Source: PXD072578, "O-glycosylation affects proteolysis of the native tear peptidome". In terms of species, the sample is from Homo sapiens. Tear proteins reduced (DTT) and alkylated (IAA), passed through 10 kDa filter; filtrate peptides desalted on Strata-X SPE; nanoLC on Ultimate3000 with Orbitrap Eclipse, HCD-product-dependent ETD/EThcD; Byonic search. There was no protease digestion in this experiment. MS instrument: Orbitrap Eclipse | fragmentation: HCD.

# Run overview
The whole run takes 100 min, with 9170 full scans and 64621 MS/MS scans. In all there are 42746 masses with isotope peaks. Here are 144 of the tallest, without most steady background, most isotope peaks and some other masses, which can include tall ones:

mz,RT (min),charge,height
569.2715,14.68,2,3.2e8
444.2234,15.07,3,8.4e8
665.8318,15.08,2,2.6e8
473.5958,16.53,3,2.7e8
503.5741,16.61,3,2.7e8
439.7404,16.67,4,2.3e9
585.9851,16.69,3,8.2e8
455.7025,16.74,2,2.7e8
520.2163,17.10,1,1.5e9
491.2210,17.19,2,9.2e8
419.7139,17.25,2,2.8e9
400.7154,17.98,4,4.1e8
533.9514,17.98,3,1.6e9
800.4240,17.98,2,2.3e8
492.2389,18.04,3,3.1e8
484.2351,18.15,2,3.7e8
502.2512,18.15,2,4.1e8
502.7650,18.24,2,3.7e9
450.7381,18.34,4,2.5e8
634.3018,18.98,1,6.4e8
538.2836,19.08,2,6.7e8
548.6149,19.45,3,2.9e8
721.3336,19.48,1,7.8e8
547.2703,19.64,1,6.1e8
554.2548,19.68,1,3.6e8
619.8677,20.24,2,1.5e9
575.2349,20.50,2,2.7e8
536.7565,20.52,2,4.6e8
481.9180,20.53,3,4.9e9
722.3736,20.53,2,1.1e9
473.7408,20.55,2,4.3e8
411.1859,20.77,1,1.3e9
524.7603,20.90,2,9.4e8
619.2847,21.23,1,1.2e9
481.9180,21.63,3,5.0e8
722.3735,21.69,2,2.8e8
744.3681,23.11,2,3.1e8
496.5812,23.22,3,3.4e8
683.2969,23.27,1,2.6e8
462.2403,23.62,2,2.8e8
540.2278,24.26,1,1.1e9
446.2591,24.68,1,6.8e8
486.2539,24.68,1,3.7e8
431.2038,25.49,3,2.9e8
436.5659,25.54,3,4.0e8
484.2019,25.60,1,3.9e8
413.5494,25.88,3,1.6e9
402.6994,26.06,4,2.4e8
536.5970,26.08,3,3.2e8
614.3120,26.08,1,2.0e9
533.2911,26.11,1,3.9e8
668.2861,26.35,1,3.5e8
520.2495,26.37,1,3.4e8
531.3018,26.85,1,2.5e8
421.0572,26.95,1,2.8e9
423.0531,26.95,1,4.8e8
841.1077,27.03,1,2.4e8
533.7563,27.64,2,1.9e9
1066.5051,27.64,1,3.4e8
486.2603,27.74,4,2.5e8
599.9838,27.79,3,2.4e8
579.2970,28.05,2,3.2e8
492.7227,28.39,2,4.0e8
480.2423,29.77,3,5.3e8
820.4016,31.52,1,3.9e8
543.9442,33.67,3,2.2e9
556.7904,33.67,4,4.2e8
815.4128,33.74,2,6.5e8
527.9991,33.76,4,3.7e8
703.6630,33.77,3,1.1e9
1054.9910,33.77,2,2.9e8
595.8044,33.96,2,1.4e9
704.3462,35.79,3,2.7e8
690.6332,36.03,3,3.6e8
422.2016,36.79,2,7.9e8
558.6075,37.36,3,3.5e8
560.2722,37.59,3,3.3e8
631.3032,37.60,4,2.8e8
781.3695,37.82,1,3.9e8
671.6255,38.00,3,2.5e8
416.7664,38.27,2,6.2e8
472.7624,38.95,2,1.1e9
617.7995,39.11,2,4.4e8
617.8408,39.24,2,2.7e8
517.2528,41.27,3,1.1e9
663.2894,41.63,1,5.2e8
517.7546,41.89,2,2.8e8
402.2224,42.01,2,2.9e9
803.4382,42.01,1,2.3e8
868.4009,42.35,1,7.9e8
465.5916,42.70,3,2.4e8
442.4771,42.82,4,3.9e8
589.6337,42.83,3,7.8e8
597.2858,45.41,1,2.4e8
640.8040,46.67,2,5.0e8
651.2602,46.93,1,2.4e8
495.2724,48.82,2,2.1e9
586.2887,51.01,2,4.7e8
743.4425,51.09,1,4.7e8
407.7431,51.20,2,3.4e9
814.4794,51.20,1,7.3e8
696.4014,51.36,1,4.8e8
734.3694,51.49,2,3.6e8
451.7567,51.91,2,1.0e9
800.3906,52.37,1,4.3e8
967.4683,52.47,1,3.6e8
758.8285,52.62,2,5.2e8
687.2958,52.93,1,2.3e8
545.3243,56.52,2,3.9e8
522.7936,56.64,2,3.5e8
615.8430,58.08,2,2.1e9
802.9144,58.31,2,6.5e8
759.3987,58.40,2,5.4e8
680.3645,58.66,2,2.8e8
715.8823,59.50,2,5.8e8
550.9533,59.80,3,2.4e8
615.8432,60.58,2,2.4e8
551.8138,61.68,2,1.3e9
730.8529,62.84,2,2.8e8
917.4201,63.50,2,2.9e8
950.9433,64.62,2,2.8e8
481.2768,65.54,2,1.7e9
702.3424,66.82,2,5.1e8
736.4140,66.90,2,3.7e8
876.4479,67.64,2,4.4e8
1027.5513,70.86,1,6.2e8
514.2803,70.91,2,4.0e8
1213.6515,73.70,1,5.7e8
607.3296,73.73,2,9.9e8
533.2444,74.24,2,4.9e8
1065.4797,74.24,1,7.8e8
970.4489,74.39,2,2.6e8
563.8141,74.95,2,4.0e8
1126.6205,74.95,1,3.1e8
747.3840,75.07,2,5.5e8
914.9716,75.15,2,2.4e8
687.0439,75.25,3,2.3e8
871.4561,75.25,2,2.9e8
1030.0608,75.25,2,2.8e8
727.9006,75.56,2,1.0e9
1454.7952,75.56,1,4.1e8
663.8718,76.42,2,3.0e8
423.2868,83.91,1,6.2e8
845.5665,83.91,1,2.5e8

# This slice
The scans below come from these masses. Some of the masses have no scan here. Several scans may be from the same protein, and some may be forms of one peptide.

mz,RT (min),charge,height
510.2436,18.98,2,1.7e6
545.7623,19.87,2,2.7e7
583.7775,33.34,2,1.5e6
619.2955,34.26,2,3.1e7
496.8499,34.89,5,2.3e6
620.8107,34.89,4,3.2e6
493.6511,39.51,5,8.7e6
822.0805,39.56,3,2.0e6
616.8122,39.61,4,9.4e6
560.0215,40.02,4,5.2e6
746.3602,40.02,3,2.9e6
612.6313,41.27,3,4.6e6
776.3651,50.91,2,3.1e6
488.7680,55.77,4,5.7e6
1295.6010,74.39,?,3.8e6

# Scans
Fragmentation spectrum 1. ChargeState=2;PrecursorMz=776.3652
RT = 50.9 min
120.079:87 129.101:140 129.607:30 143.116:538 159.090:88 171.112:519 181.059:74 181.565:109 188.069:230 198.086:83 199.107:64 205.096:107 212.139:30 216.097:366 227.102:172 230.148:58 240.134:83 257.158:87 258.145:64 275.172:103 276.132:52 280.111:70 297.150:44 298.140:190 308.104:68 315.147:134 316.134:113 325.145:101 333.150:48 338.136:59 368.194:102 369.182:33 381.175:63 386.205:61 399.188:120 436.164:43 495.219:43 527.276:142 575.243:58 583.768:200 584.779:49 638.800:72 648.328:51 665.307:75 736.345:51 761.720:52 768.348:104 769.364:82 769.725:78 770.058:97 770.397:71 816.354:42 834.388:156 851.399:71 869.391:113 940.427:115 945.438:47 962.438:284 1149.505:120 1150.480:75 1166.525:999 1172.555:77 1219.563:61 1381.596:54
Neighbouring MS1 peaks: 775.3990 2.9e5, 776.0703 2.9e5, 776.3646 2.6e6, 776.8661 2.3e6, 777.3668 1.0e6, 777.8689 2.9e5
Peptide call: AVSQPEATKC(cam)FQW [0.99]
Annotated peaks: y9 1166.525; a2 143.116; b2 171.112; internal SQ 216.097; y9^2 583.768; internal PEA 298.140; internal PE 227.102; internal PEATK 527.276; y9-17 1149.505; y7 940.427; y2-17 316.134; y6 869.391; y1 205.096; y5 768.348; b4-18 368.194; immonium W 159.090; immonium F 120.079; internal SQ-18 198.086; b3-18 240.134; b12-18^2 665.307; y10-18^2 638.800; y6-18 851.399; internal C(cam)F-28 280.111; internal C(cam)F 308.104; b3 258.145; internal PE-28 199.107; b11 1219.563; b4 386.205; y9-17^2 575.243; a3 230.148; y11 1381.596; internal FQ 276.132; y2 333.150; internal C(cam)FQ 436.164; b4-17 369.182

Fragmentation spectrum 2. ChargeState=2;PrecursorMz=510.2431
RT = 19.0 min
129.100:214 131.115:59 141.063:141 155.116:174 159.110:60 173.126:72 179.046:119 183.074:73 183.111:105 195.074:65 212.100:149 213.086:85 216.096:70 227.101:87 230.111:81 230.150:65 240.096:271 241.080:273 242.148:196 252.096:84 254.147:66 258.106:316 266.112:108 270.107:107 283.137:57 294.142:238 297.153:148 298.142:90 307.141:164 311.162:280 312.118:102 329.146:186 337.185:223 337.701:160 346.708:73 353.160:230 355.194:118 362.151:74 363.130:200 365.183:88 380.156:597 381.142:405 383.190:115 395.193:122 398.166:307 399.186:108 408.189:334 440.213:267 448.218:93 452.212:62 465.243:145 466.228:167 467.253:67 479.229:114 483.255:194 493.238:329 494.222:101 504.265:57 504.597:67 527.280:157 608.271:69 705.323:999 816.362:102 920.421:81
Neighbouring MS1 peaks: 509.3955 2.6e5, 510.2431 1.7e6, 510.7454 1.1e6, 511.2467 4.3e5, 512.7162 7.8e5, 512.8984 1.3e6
Peptide call: VSQPEATKC(cam) [0.99]
Annotated peaks: y6 705.323; y3 408.189; y6^2 353.160; y2 307.141; internal PEATK 527.280; b3-18 297.153; b4-17 395.193; y1 179.046; y4 479.229; internal PEAT 399.186; y7-17 816.362; b3-17 298.142; y8 920.421; y5 608.271; a2 159.110

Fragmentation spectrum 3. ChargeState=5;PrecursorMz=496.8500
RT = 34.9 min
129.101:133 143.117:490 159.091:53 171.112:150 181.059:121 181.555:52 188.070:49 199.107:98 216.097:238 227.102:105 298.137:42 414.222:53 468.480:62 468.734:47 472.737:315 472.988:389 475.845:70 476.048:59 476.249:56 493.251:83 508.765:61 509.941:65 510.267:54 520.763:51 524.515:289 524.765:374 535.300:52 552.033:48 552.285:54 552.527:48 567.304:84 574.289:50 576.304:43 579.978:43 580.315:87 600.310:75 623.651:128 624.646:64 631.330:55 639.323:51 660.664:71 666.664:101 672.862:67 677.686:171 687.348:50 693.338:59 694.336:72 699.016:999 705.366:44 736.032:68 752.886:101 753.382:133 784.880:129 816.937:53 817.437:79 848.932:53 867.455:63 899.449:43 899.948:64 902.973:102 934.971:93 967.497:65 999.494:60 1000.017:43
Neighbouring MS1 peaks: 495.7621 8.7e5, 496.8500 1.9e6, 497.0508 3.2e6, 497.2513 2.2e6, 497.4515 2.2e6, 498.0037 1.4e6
Peptide call: AVSQPEATKC(cam)FQWQRNM(ox)RKV [0.90]
Annotated peaks: y16^3 699.016; a2 143.117; b2 171.112; y11-64^2 13C 753.382; y11^2 784.880; y14^3 623.651; y14-64^2 902.973; y11-64^2 752.886; y15^3 666.664; y14^2 934.971; y8^2 567.304; prec-18^5 493.251; y15-64^2 967.497; y13^2 13C 899.948; y13-64^2 867.455; y15^2 999.494; y9^2 631.330; y12^2 848.932; immonium W 159.091; y8-64^2 535.300; internal RNM(ox)R 574.289; y13^2 899.449; internal PEA 298.137

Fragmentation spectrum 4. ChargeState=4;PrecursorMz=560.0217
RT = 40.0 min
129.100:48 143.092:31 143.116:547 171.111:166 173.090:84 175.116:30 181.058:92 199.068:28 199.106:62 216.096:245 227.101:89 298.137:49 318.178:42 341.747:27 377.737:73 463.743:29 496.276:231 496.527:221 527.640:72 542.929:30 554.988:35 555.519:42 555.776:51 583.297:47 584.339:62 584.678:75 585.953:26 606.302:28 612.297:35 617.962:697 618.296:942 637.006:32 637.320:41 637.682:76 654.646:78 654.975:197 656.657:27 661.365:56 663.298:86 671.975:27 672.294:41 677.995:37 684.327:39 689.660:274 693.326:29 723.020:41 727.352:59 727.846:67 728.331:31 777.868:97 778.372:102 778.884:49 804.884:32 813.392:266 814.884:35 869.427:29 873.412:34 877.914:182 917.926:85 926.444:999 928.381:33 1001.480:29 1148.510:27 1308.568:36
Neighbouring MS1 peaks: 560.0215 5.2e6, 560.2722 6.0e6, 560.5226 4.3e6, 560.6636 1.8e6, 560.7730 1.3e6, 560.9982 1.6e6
Compared with scan 3, the neutral mass is about 243.16 Da lighter. Recurring here: scan 3's b2. Shifted by that mass, divided by the ion's charge: scan 3's y11^2 to 663.298 (y9^2 here), y12^2 to 727.352 (y10^2 here), y13^2 to 777.868 (y11^2 here), y14^2 to 813.392 (y12^2 here), y15^2 to 877.914 (y13^2 here).
Peptide call: AVSQPEATKC(cam)FQWQRNMR [0.99]
Annotated peaks: y14^2 926.444; y14^3 13C 618.296; y14^3 617.962; a2 143.116; y16^3 689.660; y12^2 813.392; internal SQ 216.096; y13^2 877.914; b2 171.111; y11^2 13C 778.372; y11^2 777.868; internal PE 227.101; y9^2 663.298; y14-17^2 917.926; internal AT 173.090; internal PE-28 199.106; y10^2 727.352; prec-17^4 555.776; internal PEA 298.137; y8^2 583.297; prec-18^4 555.519; y9-17 1308.568; b6 612.297; y6-17 873.412; y12-17^2 804.884; y1 175.116; y7-17 1001.480

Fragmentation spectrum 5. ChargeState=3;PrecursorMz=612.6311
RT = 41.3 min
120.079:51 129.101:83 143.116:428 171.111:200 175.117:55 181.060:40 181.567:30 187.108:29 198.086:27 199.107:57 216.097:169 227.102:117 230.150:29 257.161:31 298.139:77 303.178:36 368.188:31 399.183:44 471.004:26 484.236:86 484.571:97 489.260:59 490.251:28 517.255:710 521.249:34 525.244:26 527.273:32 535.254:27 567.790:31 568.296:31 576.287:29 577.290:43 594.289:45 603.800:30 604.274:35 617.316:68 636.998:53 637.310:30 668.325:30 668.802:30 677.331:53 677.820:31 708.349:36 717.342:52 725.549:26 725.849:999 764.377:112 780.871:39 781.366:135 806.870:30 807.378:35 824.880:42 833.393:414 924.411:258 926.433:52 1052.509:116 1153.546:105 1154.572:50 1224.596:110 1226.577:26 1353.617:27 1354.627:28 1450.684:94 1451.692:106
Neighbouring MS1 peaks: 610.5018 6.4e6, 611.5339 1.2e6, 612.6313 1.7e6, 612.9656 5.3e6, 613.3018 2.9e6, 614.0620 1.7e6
Relative to scan 1, the neutral mass is about 284.16 Da heavier. The peaks in common include that scan's b2. Shifted by that mass: scan 1's y1 to 489.260 (y3 here), y2 to 617.316 (y4 here), y5 to 1052.509 (y7 here), y6 to 1153.546 (y8 here), y7 to 1224.596 (y9 here).
Peptide call: AVSQPEATKC(cam)FQWQR [0.99]
Annotated peaks: y11^2 725.849; a2 143.116; y13^2 833.393; y6 924.411; b2 171.111; internal SQ 216.097; y12-17^2 781.366; internal PE 227.102; y7 1052.509; y5 764.377; y9 1224.596; y11 13C 1451.692; y8 1153.546; y11 1450.684; internal PEA 298.139; y4 617.316; y3 489.260; internal PE-28 199.107; y1 175.117; y10^2 677.331; y11-17^2 717.342; immonium F 120.079; b6-18 594.289; y8^2 577.290; y13-17^2 824.880; y12-18^2 780.871; y2 303.178; b4-18 368.188; y10-18^2 668.325; y9-18^2 603.800; y10-17^2 668.802; a3 230.150; internal VS 187.108; y10 13C 1354.627; y10 1353.617; internal SQ-18 198.086

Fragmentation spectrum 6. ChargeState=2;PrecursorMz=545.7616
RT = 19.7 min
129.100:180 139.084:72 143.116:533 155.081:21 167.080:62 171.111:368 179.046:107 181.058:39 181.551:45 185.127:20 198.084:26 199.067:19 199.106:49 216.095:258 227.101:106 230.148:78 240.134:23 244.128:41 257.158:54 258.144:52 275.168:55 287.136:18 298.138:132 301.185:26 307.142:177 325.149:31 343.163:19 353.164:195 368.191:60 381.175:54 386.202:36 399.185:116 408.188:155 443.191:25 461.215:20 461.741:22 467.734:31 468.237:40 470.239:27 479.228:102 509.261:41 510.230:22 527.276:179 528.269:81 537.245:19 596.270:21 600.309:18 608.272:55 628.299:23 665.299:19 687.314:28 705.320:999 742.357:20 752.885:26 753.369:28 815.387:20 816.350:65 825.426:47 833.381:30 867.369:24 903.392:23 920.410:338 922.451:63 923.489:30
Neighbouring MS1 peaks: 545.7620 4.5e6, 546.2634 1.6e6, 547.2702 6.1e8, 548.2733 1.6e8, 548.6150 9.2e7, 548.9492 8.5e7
Compared with scan 2, the neutral mass is about 71.04 Da heavier. Recurring here: that scan's y1, y2, y3, y4, y5, y6, y6^2 and y8.
Peptide call: AVSQPEATKC(cam) [0.99]
Annotated peaks: y6 705.320; a2 143.116; b2 171.111; y8 920.410; internal SQ 216.095; y6^2 353.164; internal PEATK 527.276; y2 307.142; y3 408.188; internal PEA 298.138; internal PEAT 399.185; y1 179.046; internal PE 227.101; y4 479.228; a3 230.148; y7-17 816.350; b4-18 368.191; y5 608.272; b3 258.144; internal PE-28 199.106; b4 386.202; y7 833.381; y6-18 687.314; internal ATK 301.185; internal SQ-18 198.084; b3-18 240.134; y8-17 903.392; y4-18 461.215; prec-17^2 537.245

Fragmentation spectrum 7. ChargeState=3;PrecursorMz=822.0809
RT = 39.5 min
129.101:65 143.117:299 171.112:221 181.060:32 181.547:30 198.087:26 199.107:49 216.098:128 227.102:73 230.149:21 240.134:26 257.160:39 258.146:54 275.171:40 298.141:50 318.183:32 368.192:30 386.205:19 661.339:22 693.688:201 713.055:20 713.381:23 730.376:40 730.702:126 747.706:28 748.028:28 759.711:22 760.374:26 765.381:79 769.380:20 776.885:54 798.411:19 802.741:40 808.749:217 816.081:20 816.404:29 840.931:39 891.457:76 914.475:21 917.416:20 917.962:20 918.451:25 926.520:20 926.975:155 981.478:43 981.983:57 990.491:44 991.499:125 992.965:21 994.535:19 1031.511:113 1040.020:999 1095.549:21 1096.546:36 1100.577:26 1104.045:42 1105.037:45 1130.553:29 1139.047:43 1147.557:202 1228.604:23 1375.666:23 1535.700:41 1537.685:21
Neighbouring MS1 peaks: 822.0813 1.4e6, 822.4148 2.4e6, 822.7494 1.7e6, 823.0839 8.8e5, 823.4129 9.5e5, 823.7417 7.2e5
Relative to scan 3, the neutral mass is about 15.99 Da lighter. The peaks in common include that scan's b2. Shifted by that mass, divided by the ion's charge: that scan's y11^2 to 776.885, y12^2 to 840.931, y13^2 to 891.457, y14^2 to 926.975, y15^2 to 991.499.
Peptide call: AVSQPEATKC(cam)FQWQRNMRKV [0.90]
Annotated peaks: y16^2 1040.020; a2 143.117; b2 171.112; y18^2 1147.557; y14^2 926.975; internal SQ 216.098; y15^2 991.499; y16-17^2 1031.511; y18^3 765.381; y13^2 891.457; internal PE 227.102; b3 258.146; y11^2 776.885; internal PEA 298.141; internal PE-28 199.107; y18-17^2 1139.047; y17^2 1104.045; y12^2 840.931; b4-18 368.192; prec-17^3 816.404; b3-18 240.134; internal SQ-18 198.087; y8-17 1100.577; y14-17^2 918.451; a3 230.149; y17-17^2 1095.549; y14-18^2 917.962; prec-18^3 816.081; b4 386.205

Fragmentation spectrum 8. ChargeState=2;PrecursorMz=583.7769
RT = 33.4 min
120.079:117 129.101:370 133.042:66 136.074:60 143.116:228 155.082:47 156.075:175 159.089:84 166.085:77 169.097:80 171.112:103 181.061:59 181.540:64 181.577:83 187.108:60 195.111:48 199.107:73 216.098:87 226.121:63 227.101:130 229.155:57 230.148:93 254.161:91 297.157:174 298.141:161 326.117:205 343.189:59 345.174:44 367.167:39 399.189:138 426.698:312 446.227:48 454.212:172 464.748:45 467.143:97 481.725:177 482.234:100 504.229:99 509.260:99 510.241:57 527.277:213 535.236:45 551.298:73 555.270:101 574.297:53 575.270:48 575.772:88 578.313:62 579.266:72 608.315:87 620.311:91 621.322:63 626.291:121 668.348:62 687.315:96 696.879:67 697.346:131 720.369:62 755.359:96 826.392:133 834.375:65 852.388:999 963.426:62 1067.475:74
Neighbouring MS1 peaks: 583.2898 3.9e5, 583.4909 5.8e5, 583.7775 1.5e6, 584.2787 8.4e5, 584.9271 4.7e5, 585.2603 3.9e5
Against scan 2, this peptide measures about 147.07 Da heavier. Moved by the same mass: scan 2's y1 to 326.117 (y2 here), y2 to 454.212 (y3 here), y3 to 555.270 (y4 here), y4 to 626.291 (y5 here), y6 to 852.388 (y7 here).
Peptide call: VSQPEATKC(cam)F [0.99]
Annotated peaks: y7 852.388; y7^2 426.698; internal PEATK 527.277; y2 326.117; y8-18^2 481.725; b3-18 297.157; y3 454.212; b3-17 298.141; internal PEAT 399.189; internal PE 227.101; y5 626.291; immonium F 120.079; y4 555.270; internal PEATKC(cam) 687.315; internal TK 230.148; internal SQ 216.098; b2-18 169.097; y1 166.085; y9 1067.475; internal PE-28 199.107; immonium C(cam) 133.042; y7-18 834.375; y8-17 963.426; b2 187.108; prec-17^2 575.270

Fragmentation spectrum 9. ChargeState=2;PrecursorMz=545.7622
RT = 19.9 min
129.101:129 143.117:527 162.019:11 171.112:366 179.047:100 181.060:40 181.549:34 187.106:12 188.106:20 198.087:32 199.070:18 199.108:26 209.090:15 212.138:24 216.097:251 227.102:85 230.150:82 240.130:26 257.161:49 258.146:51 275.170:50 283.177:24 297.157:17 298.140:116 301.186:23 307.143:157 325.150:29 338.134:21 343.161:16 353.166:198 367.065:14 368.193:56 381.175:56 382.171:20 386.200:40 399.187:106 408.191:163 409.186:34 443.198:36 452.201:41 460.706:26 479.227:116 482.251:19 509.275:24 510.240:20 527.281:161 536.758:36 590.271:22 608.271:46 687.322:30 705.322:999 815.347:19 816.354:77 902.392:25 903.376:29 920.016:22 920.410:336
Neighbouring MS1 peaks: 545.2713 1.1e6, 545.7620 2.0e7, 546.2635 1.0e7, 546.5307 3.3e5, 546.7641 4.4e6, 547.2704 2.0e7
Same precursor as scan 6 and at about the same time. Shared peaks include that scan's y1, y2, y3, y4, y5, y6, y6^2 and y8.
Peptide call: AVSQPEATKC(cam) [0.99]
Annotated peaks: y6 705.322; a2 143.117; b2 171.112; y8 920.410; internal SQ 216.097; y6^2 353.166; y3 408.191; internal PEATK 527.281; y2 307.143; internal PEA 298.140; y4 479.227; internal PEAT 399.187; y1 179.047; internal PE 227.102; a3 230.150; y7-17 816.354; b4-18 368.193; b3 258.146; y5 608.271; y8-17^2 452.201; b4 386.200; prec-18^2 536.758; internal SQ-18 198.087; y6-18 687.322; y8-17 903.376; b3-18 240.130; internal PE-28 199.108; y8^2 460.706; y8-18 902.392; internal ATK-18 283.177; internal ATK 301.186; y9^2 510.240; internal PE-18 209.090; internal VS 187.106

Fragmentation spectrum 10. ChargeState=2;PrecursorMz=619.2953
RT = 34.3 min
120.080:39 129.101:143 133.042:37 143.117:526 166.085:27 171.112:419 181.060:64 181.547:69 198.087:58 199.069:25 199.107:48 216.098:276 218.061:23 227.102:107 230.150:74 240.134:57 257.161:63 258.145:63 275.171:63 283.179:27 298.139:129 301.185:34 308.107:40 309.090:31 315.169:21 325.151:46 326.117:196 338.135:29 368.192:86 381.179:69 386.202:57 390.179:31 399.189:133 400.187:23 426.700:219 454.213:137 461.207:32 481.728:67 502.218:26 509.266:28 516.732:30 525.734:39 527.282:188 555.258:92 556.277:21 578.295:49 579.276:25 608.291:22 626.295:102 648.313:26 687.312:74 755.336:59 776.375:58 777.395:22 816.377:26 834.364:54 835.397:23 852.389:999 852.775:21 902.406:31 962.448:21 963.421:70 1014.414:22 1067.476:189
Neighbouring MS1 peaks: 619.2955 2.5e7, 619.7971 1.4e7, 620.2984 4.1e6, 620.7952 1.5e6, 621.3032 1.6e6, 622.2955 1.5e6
Against scan 8, this peptide measures about 71.04 Da heavier. Shared peaks include that scan's y1, y2, y3, y4, y5, y7, y7^2 and y9. Shifted by that mass: scan 8's b2 to 258.145 (b3 here).
Peptide call: AVSQPEATKC(cam)F [0.99]
Annotated peaks: y7 852.389; a2 143.117; b2 171.112; internal SQ 216.098; y7^2 426.700; y2 326.117; y9 1067.476; internal PEATK 527.282; y3 454.213; internal PEAT 399.189; internal PEA 298.139; internal PE 227.102; y5 626.295; y4 555.258; b4-18 368.192; internal PEATKC(cam) 687.312; a3 230.150; y8-17 963.421; y8-18^2 481.728; b3 258.145; y6 755.336; internal SQ-18 198.087; b4 386.202; b3-18 240.134; internal PE-28 199.107; y2-18 308.107; immonium F 120.080; y9-17^2 525.734; immonium C(cam) 133.042; internal ATK 301.185; internal TKC(cam) 390.179; y1 166.085; y5-18 608.291; y8-18 962.448

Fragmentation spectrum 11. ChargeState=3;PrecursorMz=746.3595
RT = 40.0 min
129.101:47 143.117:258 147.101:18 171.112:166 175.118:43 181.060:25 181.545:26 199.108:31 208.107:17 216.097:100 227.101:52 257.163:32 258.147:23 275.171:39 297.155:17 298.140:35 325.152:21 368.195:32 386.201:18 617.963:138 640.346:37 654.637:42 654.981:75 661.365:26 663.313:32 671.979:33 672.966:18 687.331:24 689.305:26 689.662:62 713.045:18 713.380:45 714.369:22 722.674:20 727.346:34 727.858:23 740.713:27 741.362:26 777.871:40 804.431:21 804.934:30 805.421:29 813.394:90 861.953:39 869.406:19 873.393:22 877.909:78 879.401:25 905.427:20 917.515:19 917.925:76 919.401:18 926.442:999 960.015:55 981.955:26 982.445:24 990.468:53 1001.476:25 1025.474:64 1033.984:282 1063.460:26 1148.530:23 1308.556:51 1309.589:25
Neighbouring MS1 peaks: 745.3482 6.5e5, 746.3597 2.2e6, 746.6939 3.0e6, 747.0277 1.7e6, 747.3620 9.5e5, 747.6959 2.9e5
Same neutral mass as scan 4, at another charge and at about the same time. Shared peaks include that scan's y1, y9^2, y10^2, y11^2, y12^2, y13^2, y14^2 and y16^3.
Peptide call: AVSQPEATKC(cam)FQWQRNMR [0.99]
Annotated peaks: y14^2 926.442; y16^2 1033.984; a2 143.117; b2 171.112; internal SQ 216.097; y12^2 813.394; y13^2 877.909; y14-17^2 917.925; y16-17^2 1025.474; y16^3 689.662; y15^2 990.468; internal PE 227.101; y9-17 1308.556; y1 175.118; y11^2 777.871; internal PEA 298.140; y10^2 727.346; b4-18 368.195; y9^2 663.313; internal PE-28 199.108; y15-17^2 981.955; y7-17 1001.476; y5-17 687.331; b3 258.147; y8-17 1148.530; y13-17^2 869.406; b4 386.201

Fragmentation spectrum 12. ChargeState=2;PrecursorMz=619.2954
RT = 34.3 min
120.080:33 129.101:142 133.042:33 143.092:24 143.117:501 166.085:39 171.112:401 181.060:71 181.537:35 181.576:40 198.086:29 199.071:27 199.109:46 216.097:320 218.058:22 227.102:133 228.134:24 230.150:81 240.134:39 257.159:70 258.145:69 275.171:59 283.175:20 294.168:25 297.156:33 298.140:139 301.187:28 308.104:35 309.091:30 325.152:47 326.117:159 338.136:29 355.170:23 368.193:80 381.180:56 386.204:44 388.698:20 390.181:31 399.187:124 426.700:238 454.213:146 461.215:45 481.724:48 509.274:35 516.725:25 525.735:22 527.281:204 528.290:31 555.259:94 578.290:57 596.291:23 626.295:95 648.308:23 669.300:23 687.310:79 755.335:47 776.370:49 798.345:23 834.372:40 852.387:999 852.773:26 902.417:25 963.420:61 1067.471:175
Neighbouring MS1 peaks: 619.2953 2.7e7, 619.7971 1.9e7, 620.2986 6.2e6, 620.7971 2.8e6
The same precursor as scan 10 and at about the same time. Shared peaks include that scan's y2, y3, y4, y5, y6, y7, y7^2 and y9.
Peptide call: AVSQPEATKC(cam)F [0.99]
Annotated peaks: y7 852.387; a2 143.117; b2 171.112; internal SQ 216.097; y7^2 426.700; internal PEATK 527.281; y9 1067.471; y2 326.117; y3 454.213; internal PEA 298.140; internal PE 227.102; internal PEAT 399.187; y5 626.295; y4 555.259; a3 230.150; b4-18 368.193; internal PEATKC(cam) 687.310; b3 258.145; y8-17 963.420; y8-18^2 481.724; y6 755.335; internal PE-28 199.109; internal ATKC(cam) 461.215; b4 386.204; y7-18 834.372; b3-18 240.134; y1 166.085; y2-18 308.104; immonium F 120.080; immonium C(cam) 133.042; internal TKC(cam) 390.181; internal SQ-18 198.086; internal ATK 301.187; y9-17^2 525.735; internal ATK-18 283.175

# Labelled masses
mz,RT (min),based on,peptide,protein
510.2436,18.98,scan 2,VSQPEATKC(cam),LTF
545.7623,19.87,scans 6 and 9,AVSQPEATKC(cam),LTF
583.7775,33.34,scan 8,VSQPEATKC(cam)F,LTF
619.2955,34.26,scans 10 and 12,AVSQPEATKC(cam)F,LTF
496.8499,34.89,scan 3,AVSQPEATKC(cam)FQWQRNM(ox)RKV,LTF
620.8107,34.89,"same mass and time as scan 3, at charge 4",AVSQPEATKC(cam)FQWQRNM(ox)RKV,LTF
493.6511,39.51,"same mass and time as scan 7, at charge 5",AVSQPEATKC(cam)FQWQRNMRKV,LTF
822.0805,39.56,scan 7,AVSQPEATKC(cam)FQWQRNMRKV,LTF
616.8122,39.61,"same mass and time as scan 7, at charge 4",AVSQPEATKC(cam)FQWQRNMRKV,LTF
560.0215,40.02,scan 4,AVSQPEATKC(cam)FQWQRNMR,LTF
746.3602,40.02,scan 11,AVSQPEATKC(cam)FQWQRNMR,LTF
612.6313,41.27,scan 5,AVSQPEATKC(cam)FQWQR,LTF
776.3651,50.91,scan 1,AVSQPEATKC(cam)FQW,LTF
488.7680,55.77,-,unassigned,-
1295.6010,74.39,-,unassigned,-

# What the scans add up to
- Scans 1, 2, 3, 4, 5, 6, 7, 8, 9, 10, 11 and 12: 8 peptides of Lactotransferrin (LTF, P02788). These scans cover residues 29-48 of its 710 residues.